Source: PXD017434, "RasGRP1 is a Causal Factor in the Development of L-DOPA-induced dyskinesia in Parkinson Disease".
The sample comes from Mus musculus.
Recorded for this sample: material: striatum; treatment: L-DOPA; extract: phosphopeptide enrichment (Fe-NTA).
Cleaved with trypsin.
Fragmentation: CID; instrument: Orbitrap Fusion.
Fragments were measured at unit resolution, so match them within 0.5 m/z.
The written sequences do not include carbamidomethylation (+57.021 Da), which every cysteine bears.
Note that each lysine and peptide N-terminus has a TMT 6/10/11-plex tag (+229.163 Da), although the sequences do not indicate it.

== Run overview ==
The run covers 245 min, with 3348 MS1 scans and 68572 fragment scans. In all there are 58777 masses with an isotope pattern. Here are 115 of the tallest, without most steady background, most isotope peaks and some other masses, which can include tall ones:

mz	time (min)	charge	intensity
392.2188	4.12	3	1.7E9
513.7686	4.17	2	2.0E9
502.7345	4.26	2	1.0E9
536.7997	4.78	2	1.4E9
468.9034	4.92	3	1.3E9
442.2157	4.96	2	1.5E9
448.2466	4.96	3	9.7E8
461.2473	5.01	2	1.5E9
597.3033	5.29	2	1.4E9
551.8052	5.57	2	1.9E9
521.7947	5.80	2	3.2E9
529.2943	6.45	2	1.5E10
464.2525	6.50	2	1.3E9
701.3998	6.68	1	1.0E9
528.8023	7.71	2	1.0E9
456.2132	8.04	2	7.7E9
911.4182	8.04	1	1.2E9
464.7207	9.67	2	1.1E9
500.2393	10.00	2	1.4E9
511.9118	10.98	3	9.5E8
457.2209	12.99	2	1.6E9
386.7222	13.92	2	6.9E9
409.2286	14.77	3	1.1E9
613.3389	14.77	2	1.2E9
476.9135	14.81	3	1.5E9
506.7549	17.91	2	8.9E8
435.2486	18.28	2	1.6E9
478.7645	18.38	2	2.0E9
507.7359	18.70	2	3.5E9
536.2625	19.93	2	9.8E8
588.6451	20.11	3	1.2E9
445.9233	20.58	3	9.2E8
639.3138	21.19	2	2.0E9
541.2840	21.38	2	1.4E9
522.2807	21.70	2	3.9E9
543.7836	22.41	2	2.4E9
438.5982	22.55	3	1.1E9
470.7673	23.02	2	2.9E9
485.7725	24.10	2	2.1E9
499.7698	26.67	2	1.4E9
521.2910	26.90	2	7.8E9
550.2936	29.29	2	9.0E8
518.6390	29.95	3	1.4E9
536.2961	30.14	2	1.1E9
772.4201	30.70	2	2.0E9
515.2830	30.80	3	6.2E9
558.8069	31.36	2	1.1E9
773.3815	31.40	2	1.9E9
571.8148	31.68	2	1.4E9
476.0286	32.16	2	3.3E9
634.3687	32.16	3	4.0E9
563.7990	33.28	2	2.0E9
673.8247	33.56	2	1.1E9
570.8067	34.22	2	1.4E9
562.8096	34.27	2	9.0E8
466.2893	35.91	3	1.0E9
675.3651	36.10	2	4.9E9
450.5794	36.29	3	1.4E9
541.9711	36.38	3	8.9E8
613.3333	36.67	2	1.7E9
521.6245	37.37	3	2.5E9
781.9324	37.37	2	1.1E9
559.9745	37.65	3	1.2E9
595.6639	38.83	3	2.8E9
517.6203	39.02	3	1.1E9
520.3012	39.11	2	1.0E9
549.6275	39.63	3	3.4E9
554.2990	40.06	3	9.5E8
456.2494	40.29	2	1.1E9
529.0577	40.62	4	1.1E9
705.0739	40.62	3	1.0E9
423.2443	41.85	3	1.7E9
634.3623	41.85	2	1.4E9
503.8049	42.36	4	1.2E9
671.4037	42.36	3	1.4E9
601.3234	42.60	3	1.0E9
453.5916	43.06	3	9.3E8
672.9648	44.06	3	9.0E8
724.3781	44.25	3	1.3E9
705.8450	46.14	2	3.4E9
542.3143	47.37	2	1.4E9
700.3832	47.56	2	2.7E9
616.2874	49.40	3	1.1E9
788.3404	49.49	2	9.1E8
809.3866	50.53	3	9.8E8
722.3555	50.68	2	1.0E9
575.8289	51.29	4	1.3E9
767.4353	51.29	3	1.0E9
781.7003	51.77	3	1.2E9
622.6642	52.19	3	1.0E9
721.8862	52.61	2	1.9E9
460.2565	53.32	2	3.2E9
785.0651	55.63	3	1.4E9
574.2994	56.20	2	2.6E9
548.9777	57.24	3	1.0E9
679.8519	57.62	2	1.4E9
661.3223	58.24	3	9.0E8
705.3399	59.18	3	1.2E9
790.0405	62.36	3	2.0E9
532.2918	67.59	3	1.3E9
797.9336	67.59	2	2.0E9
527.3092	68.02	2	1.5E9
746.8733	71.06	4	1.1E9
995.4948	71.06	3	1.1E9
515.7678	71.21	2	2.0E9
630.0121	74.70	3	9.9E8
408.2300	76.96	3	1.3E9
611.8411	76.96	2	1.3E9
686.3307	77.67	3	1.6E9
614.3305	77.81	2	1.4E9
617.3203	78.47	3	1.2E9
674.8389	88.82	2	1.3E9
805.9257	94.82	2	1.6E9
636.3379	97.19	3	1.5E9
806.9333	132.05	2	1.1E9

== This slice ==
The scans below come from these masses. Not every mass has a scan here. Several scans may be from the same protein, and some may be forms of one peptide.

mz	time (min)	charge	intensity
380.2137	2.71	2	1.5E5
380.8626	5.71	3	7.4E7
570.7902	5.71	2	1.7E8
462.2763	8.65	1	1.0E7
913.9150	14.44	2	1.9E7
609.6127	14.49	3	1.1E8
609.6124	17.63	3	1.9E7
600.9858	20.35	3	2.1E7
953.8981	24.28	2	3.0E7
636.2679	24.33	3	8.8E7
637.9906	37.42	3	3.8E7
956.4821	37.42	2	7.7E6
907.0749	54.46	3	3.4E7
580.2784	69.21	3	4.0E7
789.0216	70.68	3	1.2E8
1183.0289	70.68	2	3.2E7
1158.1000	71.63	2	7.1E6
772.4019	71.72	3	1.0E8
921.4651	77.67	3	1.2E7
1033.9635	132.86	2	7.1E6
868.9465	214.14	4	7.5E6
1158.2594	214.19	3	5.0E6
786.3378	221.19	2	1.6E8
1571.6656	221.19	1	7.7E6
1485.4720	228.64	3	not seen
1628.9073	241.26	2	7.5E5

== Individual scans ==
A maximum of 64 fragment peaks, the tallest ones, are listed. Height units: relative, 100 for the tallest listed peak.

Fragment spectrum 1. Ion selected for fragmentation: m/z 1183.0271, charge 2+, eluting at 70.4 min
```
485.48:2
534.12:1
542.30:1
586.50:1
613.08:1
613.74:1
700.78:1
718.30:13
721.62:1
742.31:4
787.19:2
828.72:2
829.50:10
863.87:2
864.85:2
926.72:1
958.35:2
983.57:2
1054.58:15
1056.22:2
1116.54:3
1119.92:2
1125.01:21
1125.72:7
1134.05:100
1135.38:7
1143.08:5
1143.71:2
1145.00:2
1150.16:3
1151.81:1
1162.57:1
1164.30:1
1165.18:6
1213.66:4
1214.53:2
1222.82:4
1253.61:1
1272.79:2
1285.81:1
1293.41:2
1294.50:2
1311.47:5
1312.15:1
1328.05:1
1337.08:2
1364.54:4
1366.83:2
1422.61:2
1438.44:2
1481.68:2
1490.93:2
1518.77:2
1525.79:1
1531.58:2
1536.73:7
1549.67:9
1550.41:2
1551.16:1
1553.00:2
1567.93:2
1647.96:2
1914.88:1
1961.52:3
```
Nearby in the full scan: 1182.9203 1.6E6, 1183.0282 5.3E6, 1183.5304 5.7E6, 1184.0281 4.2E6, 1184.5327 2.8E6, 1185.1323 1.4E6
Suggested sequence: LAAGAESPQPASGNS(ph)PSEDDR
Estimated confidence: 0.98
Protein: Protein kinase C epsilon type (Prkce, P16054)
Fragment matches:
718.30 → y(6)
742.31 → b(6)
829.50 → b(7)
958.35 → y(9)-H3PO4
1054.58 → b(9)
1056.22 → y(9)
1116.54 → y(11)-H3PO4
1134.05 → precursor-H3PO4^2
1213.66 → y(12)-H3PO4
1222.82 → b(11)
1293.41 → y(12)-H2O
1311.47 → y(12)
1366.83 → b(13)
1525.79 → y(15)-H3PO4
1536.73 → y(14)
1549.67 → b(15)-H3PO4
1647.96 → b(15)

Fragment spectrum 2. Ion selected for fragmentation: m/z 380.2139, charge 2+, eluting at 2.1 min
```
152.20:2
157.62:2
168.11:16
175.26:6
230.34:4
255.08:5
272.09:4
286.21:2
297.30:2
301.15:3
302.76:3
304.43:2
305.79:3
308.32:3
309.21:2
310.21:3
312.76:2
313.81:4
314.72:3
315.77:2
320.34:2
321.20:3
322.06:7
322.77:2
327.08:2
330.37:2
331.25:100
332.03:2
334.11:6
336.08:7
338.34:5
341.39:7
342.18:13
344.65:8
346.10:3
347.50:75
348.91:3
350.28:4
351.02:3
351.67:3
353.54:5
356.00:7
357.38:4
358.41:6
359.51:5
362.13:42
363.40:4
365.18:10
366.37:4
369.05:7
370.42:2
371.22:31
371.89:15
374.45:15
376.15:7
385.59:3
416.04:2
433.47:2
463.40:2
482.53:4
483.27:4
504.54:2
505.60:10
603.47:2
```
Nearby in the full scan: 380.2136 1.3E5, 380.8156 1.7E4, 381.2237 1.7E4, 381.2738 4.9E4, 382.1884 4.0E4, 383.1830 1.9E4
Suggested sequence: unknown

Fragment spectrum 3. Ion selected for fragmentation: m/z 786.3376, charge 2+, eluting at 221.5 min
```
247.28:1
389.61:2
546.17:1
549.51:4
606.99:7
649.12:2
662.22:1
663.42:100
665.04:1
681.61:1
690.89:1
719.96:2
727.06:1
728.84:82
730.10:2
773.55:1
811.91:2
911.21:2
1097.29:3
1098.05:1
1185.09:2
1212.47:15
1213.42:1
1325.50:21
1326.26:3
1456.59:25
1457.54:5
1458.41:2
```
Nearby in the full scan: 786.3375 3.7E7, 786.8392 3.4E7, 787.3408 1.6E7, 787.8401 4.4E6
Suggested sequence: GFSY(ph)FGEDLMP
Estimated confidence: 0.90
Close rivals: GFS(ph)YFGEDLMP 0.05
The doubt is over which residue is modified.
Protein: Protein kinase C epsilon type (Prkce, P16054)
Fragment matches (top candidate):
911.21 → b(5)
1097.29 → b(7)
1212.47 → b(8)
1213.42 → b(8) 13C
1325.50 → b(9)
1456.59 → b(10)
1457.54 → b(10) 13C

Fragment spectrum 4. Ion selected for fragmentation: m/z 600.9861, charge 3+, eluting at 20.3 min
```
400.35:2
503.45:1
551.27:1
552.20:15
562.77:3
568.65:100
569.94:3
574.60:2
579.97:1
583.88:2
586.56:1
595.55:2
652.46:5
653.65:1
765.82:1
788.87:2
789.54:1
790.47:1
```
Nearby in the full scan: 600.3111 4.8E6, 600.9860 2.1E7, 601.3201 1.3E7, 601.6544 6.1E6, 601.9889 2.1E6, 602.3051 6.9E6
Suggested sequence: RQEPLRQPS(ph)PQR
Estimated confidence: 0.45
Close rivals: something else 0.55
Protein: Neuroligin-3 (Nlgn3, Q8BYM5), if the peptide is right
Fragment matches:
568.65 → precursor-H3PO4^3
652.46 → b(9)-H3PO4^2

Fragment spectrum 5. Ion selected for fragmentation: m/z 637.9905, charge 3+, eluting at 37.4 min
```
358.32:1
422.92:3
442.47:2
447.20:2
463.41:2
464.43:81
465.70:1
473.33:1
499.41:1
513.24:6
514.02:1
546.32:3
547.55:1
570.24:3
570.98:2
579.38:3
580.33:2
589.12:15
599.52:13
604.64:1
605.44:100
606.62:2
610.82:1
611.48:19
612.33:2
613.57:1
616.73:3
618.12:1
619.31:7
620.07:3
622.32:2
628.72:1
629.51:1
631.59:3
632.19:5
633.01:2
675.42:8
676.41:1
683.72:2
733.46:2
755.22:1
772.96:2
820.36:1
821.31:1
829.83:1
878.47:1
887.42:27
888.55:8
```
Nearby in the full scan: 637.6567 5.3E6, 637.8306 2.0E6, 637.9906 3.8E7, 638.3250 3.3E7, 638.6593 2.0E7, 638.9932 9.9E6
Suggested sequence: KQET(ph)PDEVGSQR
Estimated confidence: 0.99
Protein: Protein kinase C epsilon type (Prkce, P16054)
Fragment matches:
422.92 → b(3)^2
464.43 → b(4)-H3PO4^2
546.32 → y(5)
570.24 → b(6)-H3PO4^2
599.52 → y(10)^2
605.44 → precursor-H3PO4^3
619.31 → b(6)^2
632.19 → precursor-H2O^3
675.42 → y(6)
676.41 → y(6) 13C
887.42 → y(8)
888.55 → y(8) 13C

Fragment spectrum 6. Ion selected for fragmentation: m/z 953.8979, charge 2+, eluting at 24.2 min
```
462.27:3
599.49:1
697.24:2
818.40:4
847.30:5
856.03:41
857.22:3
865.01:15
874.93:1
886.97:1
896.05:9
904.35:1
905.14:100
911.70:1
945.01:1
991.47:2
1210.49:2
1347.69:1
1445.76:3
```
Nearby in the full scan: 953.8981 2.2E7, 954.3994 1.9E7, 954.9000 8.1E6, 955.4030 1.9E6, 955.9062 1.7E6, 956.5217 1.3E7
Suggested sequence: SGS(ph)RPQS(ph)PSGDAESR
Estimated confidence: 0.45
Close rivals: S(ph)GSRPQS(ph)PSGDAESR 0.40; something else 0.15
The doubt is over which residue is modified.
Protein: Kelch repeat and BTB domain-containing protein 11 (Kbtbd11, Q8BNW9)
Fragment matches (top candidate):
462.27 → y(4)
599.49 → b(4)-H3PO4
697.24 → b(4)
818.40 → y(8)
905.14 → precursor-H3PO4^2
991.47 → b(7)-H3PO4
1210.49 → y(11)
1347.69 → b(11)-H3PO4
1445.76 → b(11)

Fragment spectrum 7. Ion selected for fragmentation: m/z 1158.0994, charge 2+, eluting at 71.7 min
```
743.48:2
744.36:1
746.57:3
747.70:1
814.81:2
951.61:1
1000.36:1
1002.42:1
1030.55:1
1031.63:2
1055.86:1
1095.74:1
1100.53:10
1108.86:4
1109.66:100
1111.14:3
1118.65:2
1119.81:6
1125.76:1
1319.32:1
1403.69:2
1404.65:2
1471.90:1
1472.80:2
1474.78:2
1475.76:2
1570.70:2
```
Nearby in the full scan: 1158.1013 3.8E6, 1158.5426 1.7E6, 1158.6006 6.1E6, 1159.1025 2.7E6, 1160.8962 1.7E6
Suggested sequence: SKS(ph)APTSPCDQELK
Estimated confidence: 0.45
Close rivals: S(ph)KSAPTSPCDQELK 0.30; SKSAPTS(ph)PCDQELK 0.15
The doubt is over which residue is modified.
Protein: Protein kinase C epsilon type (Prkce, P16054)
Fragment matches (top candidate):
743.48 → b(3)-H3PO4
746.57 → y(4)
747.70 → y(4) 13C
814.81 → b(4)-H3PO4
1100.53 → y(7)-H2O
1118.65 → y(7)
1471.90 → b(10)-H3PO4

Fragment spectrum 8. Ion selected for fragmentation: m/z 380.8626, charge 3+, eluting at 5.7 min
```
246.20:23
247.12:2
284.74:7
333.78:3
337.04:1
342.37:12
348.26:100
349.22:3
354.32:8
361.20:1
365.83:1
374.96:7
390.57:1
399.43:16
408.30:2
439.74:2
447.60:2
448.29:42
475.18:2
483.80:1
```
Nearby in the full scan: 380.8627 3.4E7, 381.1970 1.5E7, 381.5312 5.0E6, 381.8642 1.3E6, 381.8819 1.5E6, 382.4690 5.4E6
Suggested sequence: RVT(ph)NDAR
Estimated confidence: 0.95
Protein: Synaptosomal-associated protein 25 (Snap25, P60879)
Fragment matches:
246.20 → y(2)
284.74 → b(3)-H3PO4^2
333.78 → b(3)^2
348.26 → precursor-H3PO4^3
374.96 → precursor-H2O^3
399.43 → b(5)-H3PO4^2
448.29 → b(5)^2
475.18 → y(4)

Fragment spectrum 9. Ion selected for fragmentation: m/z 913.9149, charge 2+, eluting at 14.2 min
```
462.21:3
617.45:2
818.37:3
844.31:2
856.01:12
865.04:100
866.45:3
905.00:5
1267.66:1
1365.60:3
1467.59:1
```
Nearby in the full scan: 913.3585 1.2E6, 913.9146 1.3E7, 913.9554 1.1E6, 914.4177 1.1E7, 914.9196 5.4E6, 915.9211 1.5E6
Suggested sequence: SGSRPQS(ph)PSGDAESR
Estimated confidence: 0.70
Close rivals: SGS(ph)RPQSPSGDAESR 0.10; S(ph)GSRPQSPSGDAESR 0.10
The doubt is over which residue is modified.
Protein: Kelch repeat and BTB domain-containing protein 11 (Kbtbd11, Q8BNW9)
Fragment matches (top candidate):
462.21 → y(4)
818.37 → y(8)
865.04 → precursor-H3PO4^2
905.00 → precursor-H2O^2
1267.66 → b(11)-H3PO4
1365.60 → b(11)
1467.59 → b(13)-H3PO4

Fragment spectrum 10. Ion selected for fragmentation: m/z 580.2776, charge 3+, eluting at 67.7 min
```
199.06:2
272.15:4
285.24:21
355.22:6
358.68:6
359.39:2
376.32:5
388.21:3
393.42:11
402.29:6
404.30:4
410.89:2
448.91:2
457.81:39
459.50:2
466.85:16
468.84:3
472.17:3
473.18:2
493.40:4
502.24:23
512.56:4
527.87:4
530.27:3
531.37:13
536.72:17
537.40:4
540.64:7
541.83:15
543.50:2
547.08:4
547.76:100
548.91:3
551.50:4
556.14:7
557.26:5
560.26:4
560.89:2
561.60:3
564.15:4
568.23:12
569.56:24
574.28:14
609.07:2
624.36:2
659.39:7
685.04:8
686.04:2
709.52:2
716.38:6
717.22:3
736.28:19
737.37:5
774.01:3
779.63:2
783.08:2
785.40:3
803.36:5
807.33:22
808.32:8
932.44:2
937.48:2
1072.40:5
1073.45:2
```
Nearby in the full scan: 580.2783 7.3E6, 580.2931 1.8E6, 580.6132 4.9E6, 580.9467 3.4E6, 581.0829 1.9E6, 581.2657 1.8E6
Suggested sequence: ASAAEGSEAS(ph)PPSLR
Estimated confidence: 0.99
Protein: Kelch repeat and BTB domain-containing protein 11 (Kbtbd11, Q8BNW9)
Fragment matches:
285.24 → y(5)^2
355.22 → y(7)-H3PO4^2
388.21 → b(2)
393.42 → b(7)-H2O^2
402.29 → b(7)^2
404.30 → y(7)^2
457.81 → b(8)-H2O^2
466.85 → b(8)^2
468.84 → y(8)^2
493.40 → b(9)-H2O^2
502.24 → b(9)^2
530.27 → b(4)
536.72 → b(10)-H3PO4^2
547.76 → precursor-H3PO4^3
574.28 → precursor-H2O^3
659.39 → b(5)
716.38 → b(6)
717.22 → b(6) 13C
736.28 → y(6)
737.37 → y(6) 13C
785.40 → b(7)-H2O
803.36 → b(7)
807.33 → y(7)
808.32 → y(7) 13C
932.44 → b(8)

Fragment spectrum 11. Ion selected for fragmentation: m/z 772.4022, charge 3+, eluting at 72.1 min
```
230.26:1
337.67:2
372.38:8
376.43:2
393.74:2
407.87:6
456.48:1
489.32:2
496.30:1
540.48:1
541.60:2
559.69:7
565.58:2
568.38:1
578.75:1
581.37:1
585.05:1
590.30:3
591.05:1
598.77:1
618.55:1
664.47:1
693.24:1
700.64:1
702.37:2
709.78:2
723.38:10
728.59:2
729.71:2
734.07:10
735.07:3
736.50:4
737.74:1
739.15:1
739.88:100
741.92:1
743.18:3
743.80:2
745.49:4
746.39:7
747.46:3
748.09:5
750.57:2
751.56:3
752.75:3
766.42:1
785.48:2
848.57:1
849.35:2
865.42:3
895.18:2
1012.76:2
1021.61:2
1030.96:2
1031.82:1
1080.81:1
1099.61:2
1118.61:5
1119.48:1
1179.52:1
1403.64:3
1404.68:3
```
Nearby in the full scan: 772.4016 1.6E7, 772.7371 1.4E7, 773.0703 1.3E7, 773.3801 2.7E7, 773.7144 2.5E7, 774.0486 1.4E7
Suggested sequence: SKS(ph)APTSPCDQELK
Estimated confidence: 0.65
Close rivals: S(ph)KSAPTSPCDQELK 0.35
The doubt is over which residue is modified.
Protein: Protein kinase C epsilon type (Prkce, P16054)
Fragment matches (top candidate):
372.38 → b(3)-H3PO4^2
407.87 → b(4)-H3PO4^2
489.32 → y(2)
559.69 → y(7)^2
590.30 → b(7)-H2O^2
702.37 → y(10)^2
736.50 → b(10)-H3PO4^2
739.88 → precursor-H3PO4^3
746.39 → y(4)
747.46 → y(4) 13C
785.48 → b(10)^2
865.42 → b(12)-H3PO4^2
1099.61 → b(7)-H3PO4
1118.61 → y(7)
1119.48 → y(7) 13C
1403.64 → y(10)
1404.68 → y(10) 13C

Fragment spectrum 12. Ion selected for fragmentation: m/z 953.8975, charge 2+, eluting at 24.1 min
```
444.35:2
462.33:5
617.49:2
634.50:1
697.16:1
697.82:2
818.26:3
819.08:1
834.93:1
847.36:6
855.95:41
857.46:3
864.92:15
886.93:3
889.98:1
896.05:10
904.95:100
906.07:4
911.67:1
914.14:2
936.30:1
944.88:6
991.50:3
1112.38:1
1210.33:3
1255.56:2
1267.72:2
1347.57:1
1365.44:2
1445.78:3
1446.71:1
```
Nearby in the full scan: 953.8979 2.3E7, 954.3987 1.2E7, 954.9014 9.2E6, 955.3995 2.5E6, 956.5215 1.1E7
Suggested sequence: SGS(ph)RPQS(ph)PSGDAESR
Estimated confidence: 0.40
Close rivals: S(ph)GSRPQS(ph)PSGDAESR 0.35; something else 0.25
The doubt is over which residue is modified.
Protein: Kelch repeat and BTB domain-containing protein 11 (Kbtbd11, Q8BNW9), if the peptide is right
Fragment matches (top candidate):
462.33 → y(4)
904.95 → precursor-H3PO4^2
944.88 → precursor-H2O^2
991.50 → b(7)-H3PO4
1112.38 → y(11)-H3PO4
1210.33 → y(11)
1347.57 → b(11)-H3PO4
1445.78 → b(11)
1446.71 → b(11) 13C

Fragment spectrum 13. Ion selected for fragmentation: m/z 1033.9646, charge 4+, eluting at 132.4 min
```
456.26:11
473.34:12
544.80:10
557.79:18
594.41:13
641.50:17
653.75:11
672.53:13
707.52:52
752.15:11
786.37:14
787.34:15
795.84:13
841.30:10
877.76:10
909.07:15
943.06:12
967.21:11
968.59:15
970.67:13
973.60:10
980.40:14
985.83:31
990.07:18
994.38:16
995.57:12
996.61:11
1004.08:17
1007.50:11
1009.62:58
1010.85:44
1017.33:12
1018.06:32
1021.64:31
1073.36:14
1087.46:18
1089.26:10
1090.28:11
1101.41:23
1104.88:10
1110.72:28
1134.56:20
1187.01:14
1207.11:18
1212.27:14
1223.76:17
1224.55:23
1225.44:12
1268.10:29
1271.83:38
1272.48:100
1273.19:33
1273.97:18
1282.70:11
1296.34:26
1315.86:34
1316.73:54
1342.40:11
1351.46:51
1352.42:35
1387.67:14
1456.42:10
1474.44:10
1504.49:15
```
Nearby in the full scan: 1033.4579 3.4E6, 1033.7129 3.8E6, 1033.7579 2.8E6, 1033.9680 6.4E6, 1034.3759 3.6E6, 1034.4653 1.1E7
Suggested sequence: VVETQWDVSSAASPESPEECARPEEPAS(ph)PEDPPSR isolated at M+1
Estimated confidence: 0.30
Close rivals: VVETQWDVSSAASPES(ph)PEECARPEEPASPEDPPSR isolated at M+1 0.15; something else 0.55
The doubt is over which residue is modified.
Protein: Kelch repeat and BTB domain-containing protein 11 (Kbtbd11, Q8BNW9), if the peptide is right
Fragment matches (top candidate):
456.26 → y(4)
786.37 → b(5)
877.76 → y(23)^3
1009.62 → precursor-H3PO4^4
1018.06 → y(18)-H3PO4^2
1087.46 → b(7)
1223.76 → y(21)^2
1272.48 → y(22)^2
1315.86 → y(23)^2
1351.46 → y(24)^2

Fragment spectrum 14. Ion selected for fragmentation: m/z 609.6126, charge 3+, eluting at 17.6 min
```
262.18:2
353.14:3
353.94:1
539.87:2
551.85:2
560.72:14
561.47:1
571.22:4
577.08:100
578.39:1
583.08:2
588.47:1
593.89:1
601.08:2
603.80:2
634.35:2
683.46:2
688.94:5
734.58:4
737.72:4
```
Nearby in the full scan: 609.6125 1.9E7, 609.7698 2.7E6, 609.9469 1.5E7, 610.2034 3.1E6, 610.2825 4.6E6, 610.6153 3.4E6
Suggested sequence: SGSRPQS(ph)PSGDAESR
Estimated confidence: 0.45
Close rivals: SGSRPQSPS(ph)GDAESR 0.15; SGS(ph)RPQSPSGDAESR 0.15; S(ph)GSRPQSPSGDAESR 0.10
The doubt is over which residue is modified.
Protein: Kelch repeat and BTB domain-containing protein 11 (Kbtbd11, Q8BNW9)
Fragment matches (top candidate):
262.18 → y(2)
603.80 → precursor-H2O^3
734.58 → b(13)-H3PO4^2

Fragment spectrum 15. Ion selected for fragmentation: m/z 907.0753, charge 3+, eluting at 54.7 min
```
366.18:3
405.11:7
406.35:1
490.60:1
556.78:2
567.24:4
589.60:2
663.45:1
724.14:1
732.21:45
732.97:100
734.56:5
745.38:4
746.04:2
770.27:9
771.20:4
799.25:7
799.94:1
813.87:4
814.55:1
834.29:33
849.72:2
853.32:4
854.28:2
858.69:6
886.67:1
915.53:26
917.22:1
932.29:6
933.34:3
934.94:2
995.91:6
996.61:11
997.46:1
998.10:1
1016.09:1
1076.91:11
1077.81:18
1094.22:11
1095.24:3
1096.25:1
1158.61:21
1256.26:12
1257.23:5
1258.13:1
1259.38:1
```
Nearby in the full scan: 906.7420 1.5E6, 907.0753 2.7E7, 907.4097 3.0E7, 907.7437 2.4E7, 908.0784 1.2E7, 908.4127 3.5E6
Suggested sequence: no confident match

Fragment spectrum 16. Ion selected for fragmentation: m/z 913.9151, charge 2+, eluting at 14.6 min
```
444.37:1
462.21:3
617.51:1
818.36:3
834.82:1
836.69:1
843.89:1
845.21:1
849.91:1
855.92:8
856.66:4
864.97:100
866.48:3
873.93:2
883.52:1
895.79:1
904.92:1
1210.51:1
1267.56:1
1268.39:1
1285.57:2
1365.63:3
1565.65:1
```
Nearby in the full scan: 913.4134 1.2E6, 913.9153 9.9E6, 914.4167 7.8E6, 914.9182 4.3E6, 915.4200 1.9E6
Suggested sequence: SGSRPQS(ph)PSGDAESR
Estimated confidence: 0.85
Close rivals: something else 0.15
Protein: Kelch repeat and BTB domain-containing protein 11 (Kbtbd11, Q8BNW9)
Fragment matches:
462.21 → y(4)
818.36 → y(8)
864.97 → precursor-H3PO4^2
1267.56 → b(11)-H3PO4
1365.63 → b(11)
1565.65 → b(13)

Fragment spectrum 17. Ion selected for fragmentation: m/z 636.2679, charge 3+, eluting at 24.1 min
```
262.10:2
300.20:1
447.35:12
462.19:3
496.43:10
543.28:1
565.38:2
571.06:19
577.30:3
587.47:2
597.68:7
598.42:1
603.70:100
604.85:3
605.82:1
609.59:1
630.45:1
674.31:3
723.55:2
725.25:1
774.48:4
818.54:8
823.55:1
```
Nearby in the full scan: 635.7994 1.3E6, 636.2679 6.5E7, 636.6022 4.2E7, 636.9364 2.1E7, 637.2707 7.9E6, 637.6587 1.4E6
Suggested sequence: S(ph)GSRPQS(ph)PSGDAESR
Estimated confidence: 0.50
Close rivals: SGS(ph)RPQS(ph)PSGDAESR 0.40; something else 0.10
The doubt is over which residue is modified.
Protein: Kelch repeat and BTB domain-containing protein 11 (Kbtbd11, Q8BNW9)
Fragment matches (top candidate):
262.10 → y(2)
462.19 → y(4)
496.43 → b(7)-H3PO4^2
577.30 → y(5)
603.70 → precursor-H3PO4^3
674.31 → b(11)-H3PO4^2
723.55 → b(11)^2
774.48 → b(13)-H3PO4^2

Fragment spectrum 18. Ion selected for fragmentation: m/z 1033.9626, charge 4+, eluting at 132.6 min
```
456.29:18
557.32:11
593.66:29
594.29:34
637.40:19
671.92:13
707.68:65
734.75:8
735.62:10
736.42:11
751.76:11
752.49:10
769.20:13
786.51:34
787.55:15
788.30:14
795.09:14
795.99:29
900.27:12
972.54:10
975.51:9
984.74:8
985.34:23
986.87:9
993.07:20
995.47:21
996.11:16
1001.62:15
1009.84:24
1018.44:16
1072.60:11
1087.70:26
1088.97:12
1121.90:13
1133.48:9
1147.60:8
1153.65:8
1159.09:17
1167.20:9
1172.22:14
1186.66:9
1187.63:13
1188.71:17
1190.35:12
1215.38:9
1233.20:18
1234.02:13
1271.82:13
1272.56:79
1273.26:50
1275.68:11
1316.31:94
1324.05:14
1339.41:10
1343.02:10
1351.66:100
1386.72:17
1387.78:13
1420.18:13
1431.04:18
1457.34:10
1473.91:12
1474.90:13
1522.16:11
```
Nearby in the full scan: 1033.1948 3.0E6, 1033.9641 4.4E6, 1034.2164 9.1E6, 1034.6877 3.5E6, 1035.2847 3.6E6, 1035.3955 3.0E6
Suggested sequence: VVETQWDVSSAASPESPEECARPEEPAS(ph)PEDPPSR isolated at M+1
Estimated confidence: 0.25
Close rivals: VVETQWDVSSAASPES(ph)PEECARPEEPASPEDPPSR isolated at M+1 0.05; something else 0.70
The doubt is over which residue is modified.
Protein: Kelch repeat and BTB domain-containing protein 11 (Kbtbd11, Q8BNW9), if the peptide is right
Fragment matches (top candidate):
456.29 → y(4)
557.32 → b(3)
786.51 → b(5)
787.55 → b(5) 13C
972.54 → b(6)
1018.44 → y(9)-NH3 or y(18)-H3PO4^2
1087.70 → b(7)
1159.09 → y(20)^2 or y(31)^3
1186.66 → b(8)
1386.72 → y(25)^2
1473.91 → y(27)^2

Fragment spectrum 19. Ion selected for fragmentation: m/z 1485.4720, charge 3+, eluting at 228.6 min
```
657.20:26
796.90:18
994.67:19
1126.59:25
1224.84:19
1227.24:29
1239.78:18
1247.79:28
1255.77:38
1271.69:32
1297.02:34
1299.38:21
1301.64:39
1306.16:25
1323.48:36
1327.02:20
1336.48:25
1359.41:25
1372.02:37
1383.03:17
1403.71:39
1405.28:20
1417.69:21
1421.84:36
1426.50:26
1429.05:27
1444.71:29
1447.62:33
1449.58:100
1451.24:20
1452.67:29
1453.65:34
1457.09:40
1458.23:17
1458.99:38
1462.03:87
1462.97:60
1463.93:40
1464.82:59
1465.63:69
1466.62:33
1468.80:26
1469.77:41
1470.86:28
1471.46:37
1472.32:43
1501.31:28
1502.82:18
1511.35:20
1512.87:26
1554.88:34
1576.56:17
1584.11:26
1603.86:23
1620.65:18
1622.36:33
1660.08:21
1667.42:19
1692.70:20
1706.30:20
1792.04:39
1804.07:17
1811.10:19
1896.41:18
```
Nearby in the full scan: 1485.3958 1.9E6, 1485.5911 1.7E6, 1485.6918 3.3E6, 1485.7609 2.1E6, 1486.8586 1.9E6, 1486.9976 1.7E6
Suggested sequence: unknown

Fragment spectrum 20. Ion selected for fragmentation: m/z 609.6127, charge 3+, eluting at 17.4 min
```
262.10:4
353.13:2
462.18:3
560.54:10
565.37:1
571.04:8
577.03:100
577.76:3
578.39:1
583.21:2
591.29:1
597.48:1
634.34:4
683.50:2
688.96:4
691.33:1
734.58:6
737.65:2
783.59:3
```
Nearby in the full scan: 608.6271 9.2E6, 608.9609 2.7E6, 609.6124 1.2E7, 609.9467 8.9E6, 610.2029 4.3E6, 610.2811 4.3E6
Suggested sequence: SGSRPQS(ph)PSGDAESR
Estimated confidence: 0.45
Close rivals: SGS(ph)RPQSPSGDAESR 0.15; SGSRPQSPS(ph)GDAESR 0.15; S(ph)GSRPQSPSGDAESR 0.10
The doubt is over which residue is modified.
Protein: Kelch repeat and BTB domain-containing protein 11 (Kbtbd11, Q8BNW9)
Fragment matches (top candidate):
262.10 → y(2)
462.18 → y(4)
734.58 → b(13)-H3PO4^2
783.59 → b(13)^2

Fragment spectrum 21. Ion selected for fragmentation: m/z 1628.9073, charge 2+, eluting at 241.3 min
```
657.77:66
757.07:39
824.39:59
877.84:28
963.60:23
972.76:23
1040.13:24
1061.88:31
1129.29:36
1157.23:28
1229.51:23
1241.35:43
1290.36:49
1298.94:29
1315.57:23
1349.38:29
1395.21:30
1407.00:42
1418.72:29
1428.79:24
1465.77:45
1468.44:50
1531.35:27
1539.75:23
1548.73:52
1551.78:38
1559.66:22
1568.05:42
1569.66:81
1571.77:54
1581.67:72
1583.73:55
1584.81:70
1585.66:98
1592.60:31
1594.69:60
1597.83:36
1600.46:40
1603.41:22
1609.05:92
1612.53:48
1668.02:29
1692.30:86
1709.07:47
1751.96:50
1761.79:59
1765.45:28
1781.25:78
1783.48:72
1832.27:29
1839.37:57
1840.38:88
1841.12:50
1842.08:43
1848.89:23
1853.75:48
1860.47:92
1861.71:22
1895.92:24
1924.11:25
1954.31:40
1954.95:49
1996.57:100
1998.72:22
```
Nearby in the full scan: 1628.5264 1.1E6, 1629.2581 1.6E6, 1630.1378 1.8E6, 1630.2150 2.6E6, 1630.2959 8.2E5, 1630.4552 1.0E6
Suggested sequence: unassigned

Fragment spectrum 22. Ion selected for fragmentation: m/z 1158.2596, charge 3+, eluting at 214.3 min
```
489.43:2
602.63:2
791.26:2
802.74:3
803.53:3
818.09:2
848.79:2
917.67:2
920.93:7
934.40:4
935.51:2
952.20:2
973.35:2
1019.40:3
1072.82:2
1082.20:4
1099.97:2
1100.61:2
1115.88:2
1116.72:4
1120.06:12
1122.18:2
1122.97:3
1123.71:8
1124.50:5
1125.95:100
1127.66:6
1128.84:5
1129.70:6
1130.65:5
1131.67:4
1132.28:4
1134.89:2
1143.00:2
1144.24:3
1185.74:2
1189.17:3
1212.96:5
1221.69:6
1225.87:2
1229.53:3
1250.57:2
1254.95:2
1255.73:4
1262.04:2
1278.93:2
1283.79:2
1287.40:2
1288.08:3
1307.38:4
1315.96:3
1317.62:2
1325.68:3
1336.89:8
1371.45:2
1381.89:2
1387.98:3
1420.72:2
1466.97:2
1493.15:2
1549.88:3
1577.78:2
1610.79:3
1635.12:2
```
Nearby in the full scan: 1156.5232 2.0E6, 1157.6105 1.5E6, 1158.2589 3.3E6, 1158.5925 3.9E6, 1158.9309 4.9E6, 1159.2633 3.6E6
Suggested sequence: DVNNFDQDFTREEPILT(ph)LVDEAIIK
Estimated confidence: 0.85
Close rivals: DVNNFDQDFT(ph)REEPILTLVDEAIIK 0.05
The doubt is over which residue is modified.
Protein: Protein kinase C epsilon type (Prkce, P16054)
Fragment matches (top candidate):
489.43 → y(2)
602.63 → y(3)
934.40 → b(6)
935.51 → b(6) 13C
1082.20 → b(16)^2
1123.71 → b(17)-H3PO4^2
1125.95 → precursor-H3PO4^3
1129.70 → y(8)
1130.65 → y(8) 13C
1325.68 → y(10)-H3PO4

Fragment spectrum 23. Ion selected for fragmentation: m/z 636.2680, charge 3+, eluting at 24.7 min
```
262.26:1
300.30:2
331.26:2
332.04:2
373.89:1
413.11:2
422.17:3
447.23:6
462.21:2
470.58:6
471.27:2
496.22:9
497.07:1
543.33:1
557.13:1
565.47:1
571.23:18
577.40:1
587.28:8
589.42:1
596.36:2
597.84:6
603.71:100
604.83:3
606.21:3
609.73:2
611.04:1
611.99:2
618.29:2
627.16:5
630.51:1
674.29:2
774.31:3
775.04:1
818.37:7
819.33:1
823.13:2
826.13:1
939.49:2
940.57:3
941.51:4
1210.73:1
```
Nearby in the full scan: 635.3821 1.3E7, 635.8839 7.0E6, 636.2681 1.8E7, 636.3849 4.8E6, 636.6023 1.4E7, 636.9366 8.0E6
Suggested sequence: S(ph)GSRPQS(ph)PSGDAESR
Estimated confidence: 0.55
Close rivals: SGS(ph)RPQS(ph)PSGDAESR 0.45
The doubt is over which residue is modified.
Protein: Kelch repeat and BTB domain-containing protein 11 (Kbtbd11, Q8BNW9)
Fragment matches (top candidate):
413.11 → b(6)-H3PO4^2
462.21 → y(4)
496.22 → b(7)-H3PO4^2
603.71 → precursor-H3PO4^3
606.21 → y(11)^2
674.29 → b(11)-H3PO4^2
774.31 → b(13)-H3PO4^2
818.37 → y(8)
819.33 → y(8) 13C

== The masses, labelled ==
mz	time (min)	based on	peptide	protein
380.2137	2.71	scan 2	not assigned	-
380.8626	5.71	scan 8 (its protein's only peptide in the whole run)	RVT(ph)NDAR	Snap25 (rests on one peptide)
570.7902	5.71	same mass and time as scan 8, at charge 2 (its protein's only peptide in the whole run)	RVT(ph)NDAR	Snap25 (rests on one peptide)
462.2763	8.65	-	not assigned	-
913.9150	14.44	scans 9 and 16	SGSRPQS(ph)PSGDAESR	Kbtbd11
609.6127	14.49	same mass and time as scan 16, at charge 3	SGSRPQS(ph)PSGDAESR	Kbtbd11
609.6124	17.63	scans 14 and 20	SGSRPQS(ph)PSGDAESR (site uncertain)	Kbtbd11
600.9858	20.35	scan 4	RQEPLRQPS(ph)PQR (only a guess)	Nlgn3, if the peptide is right
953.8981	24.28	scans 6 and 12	SGS(ph)RPQS(ph)PSGDAESR (site uncertain)	Kbtbd11
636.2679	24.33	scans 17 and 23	S(ph)GSRPQS(ph)PSGDAESR (site uncertain)	Kbtbd11
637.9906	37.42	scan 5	KQET(ph)PDEVGSQR	Prkce
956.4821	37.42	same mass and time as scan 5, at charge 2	KQET(ph)PDEVGSQR	Prkce
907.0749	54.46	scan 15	not assigned	-
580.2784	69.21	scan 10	ASAAEGSEAS(ph)PPSLR	Kbtbd11
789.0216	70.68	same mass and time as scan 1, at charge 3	LAAGAESPQPASGNS(ph)PSEDDR	Prkce
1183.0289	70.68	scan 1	LAAGAESPQPASGNS(ph)PSEDDR	Prkce
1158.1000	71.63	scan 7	SKS(ph)APTSPCDQELK (site uncertain)	Prkce
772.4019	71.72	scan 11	SKS(ph)APTSPCDQELK (site uncertain)	Prkce
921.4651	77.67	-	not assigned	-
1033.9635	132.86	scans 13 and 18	VVETQWDVSSAASPESPEECARPEEPAS(ph)PEDPPSR isolated at M+1 (only a guess)	Kbtbd11, if the peptide is right
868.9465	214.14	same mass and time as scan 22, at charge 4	DVNNFDQDFTREEPILT(ph)LVDEAIIK (site uncertain)	Prkce
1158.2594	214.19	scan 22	DVNNFDQDFTREEPILT(ph)LVDEAIIK (site uncertain)	Prkce
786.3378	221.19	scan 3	GFSY(ph)FGEDLMP (site uncertain)	Prkce
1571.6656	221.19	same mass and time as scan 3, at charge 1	GFSY(ph)FGEDLMP (site uncertain)	Prkce
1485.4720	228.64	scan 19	not assigned	-
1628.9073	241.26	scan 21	not assigned	-

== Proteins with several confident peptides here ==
- Scans 1, 3, 5, 7, 11 and 22: 5 peptides of Protein kinase C epsilon type (Prkce, P16054). These scans cover residues 225-236, 323-357, 694-718 and 727-737 of its 737 residues.
- Scans 6, 9, 10, 14, 16, 17, 20 and 23: 2 peptides of Kelch repeat and BTB domain-containing protein 11 (Kbtbd11, Q8BNW9). These scans cover residues 61-75 and 314-328 of its 633 residues. Scans 12, 13 and 18 may belong here too.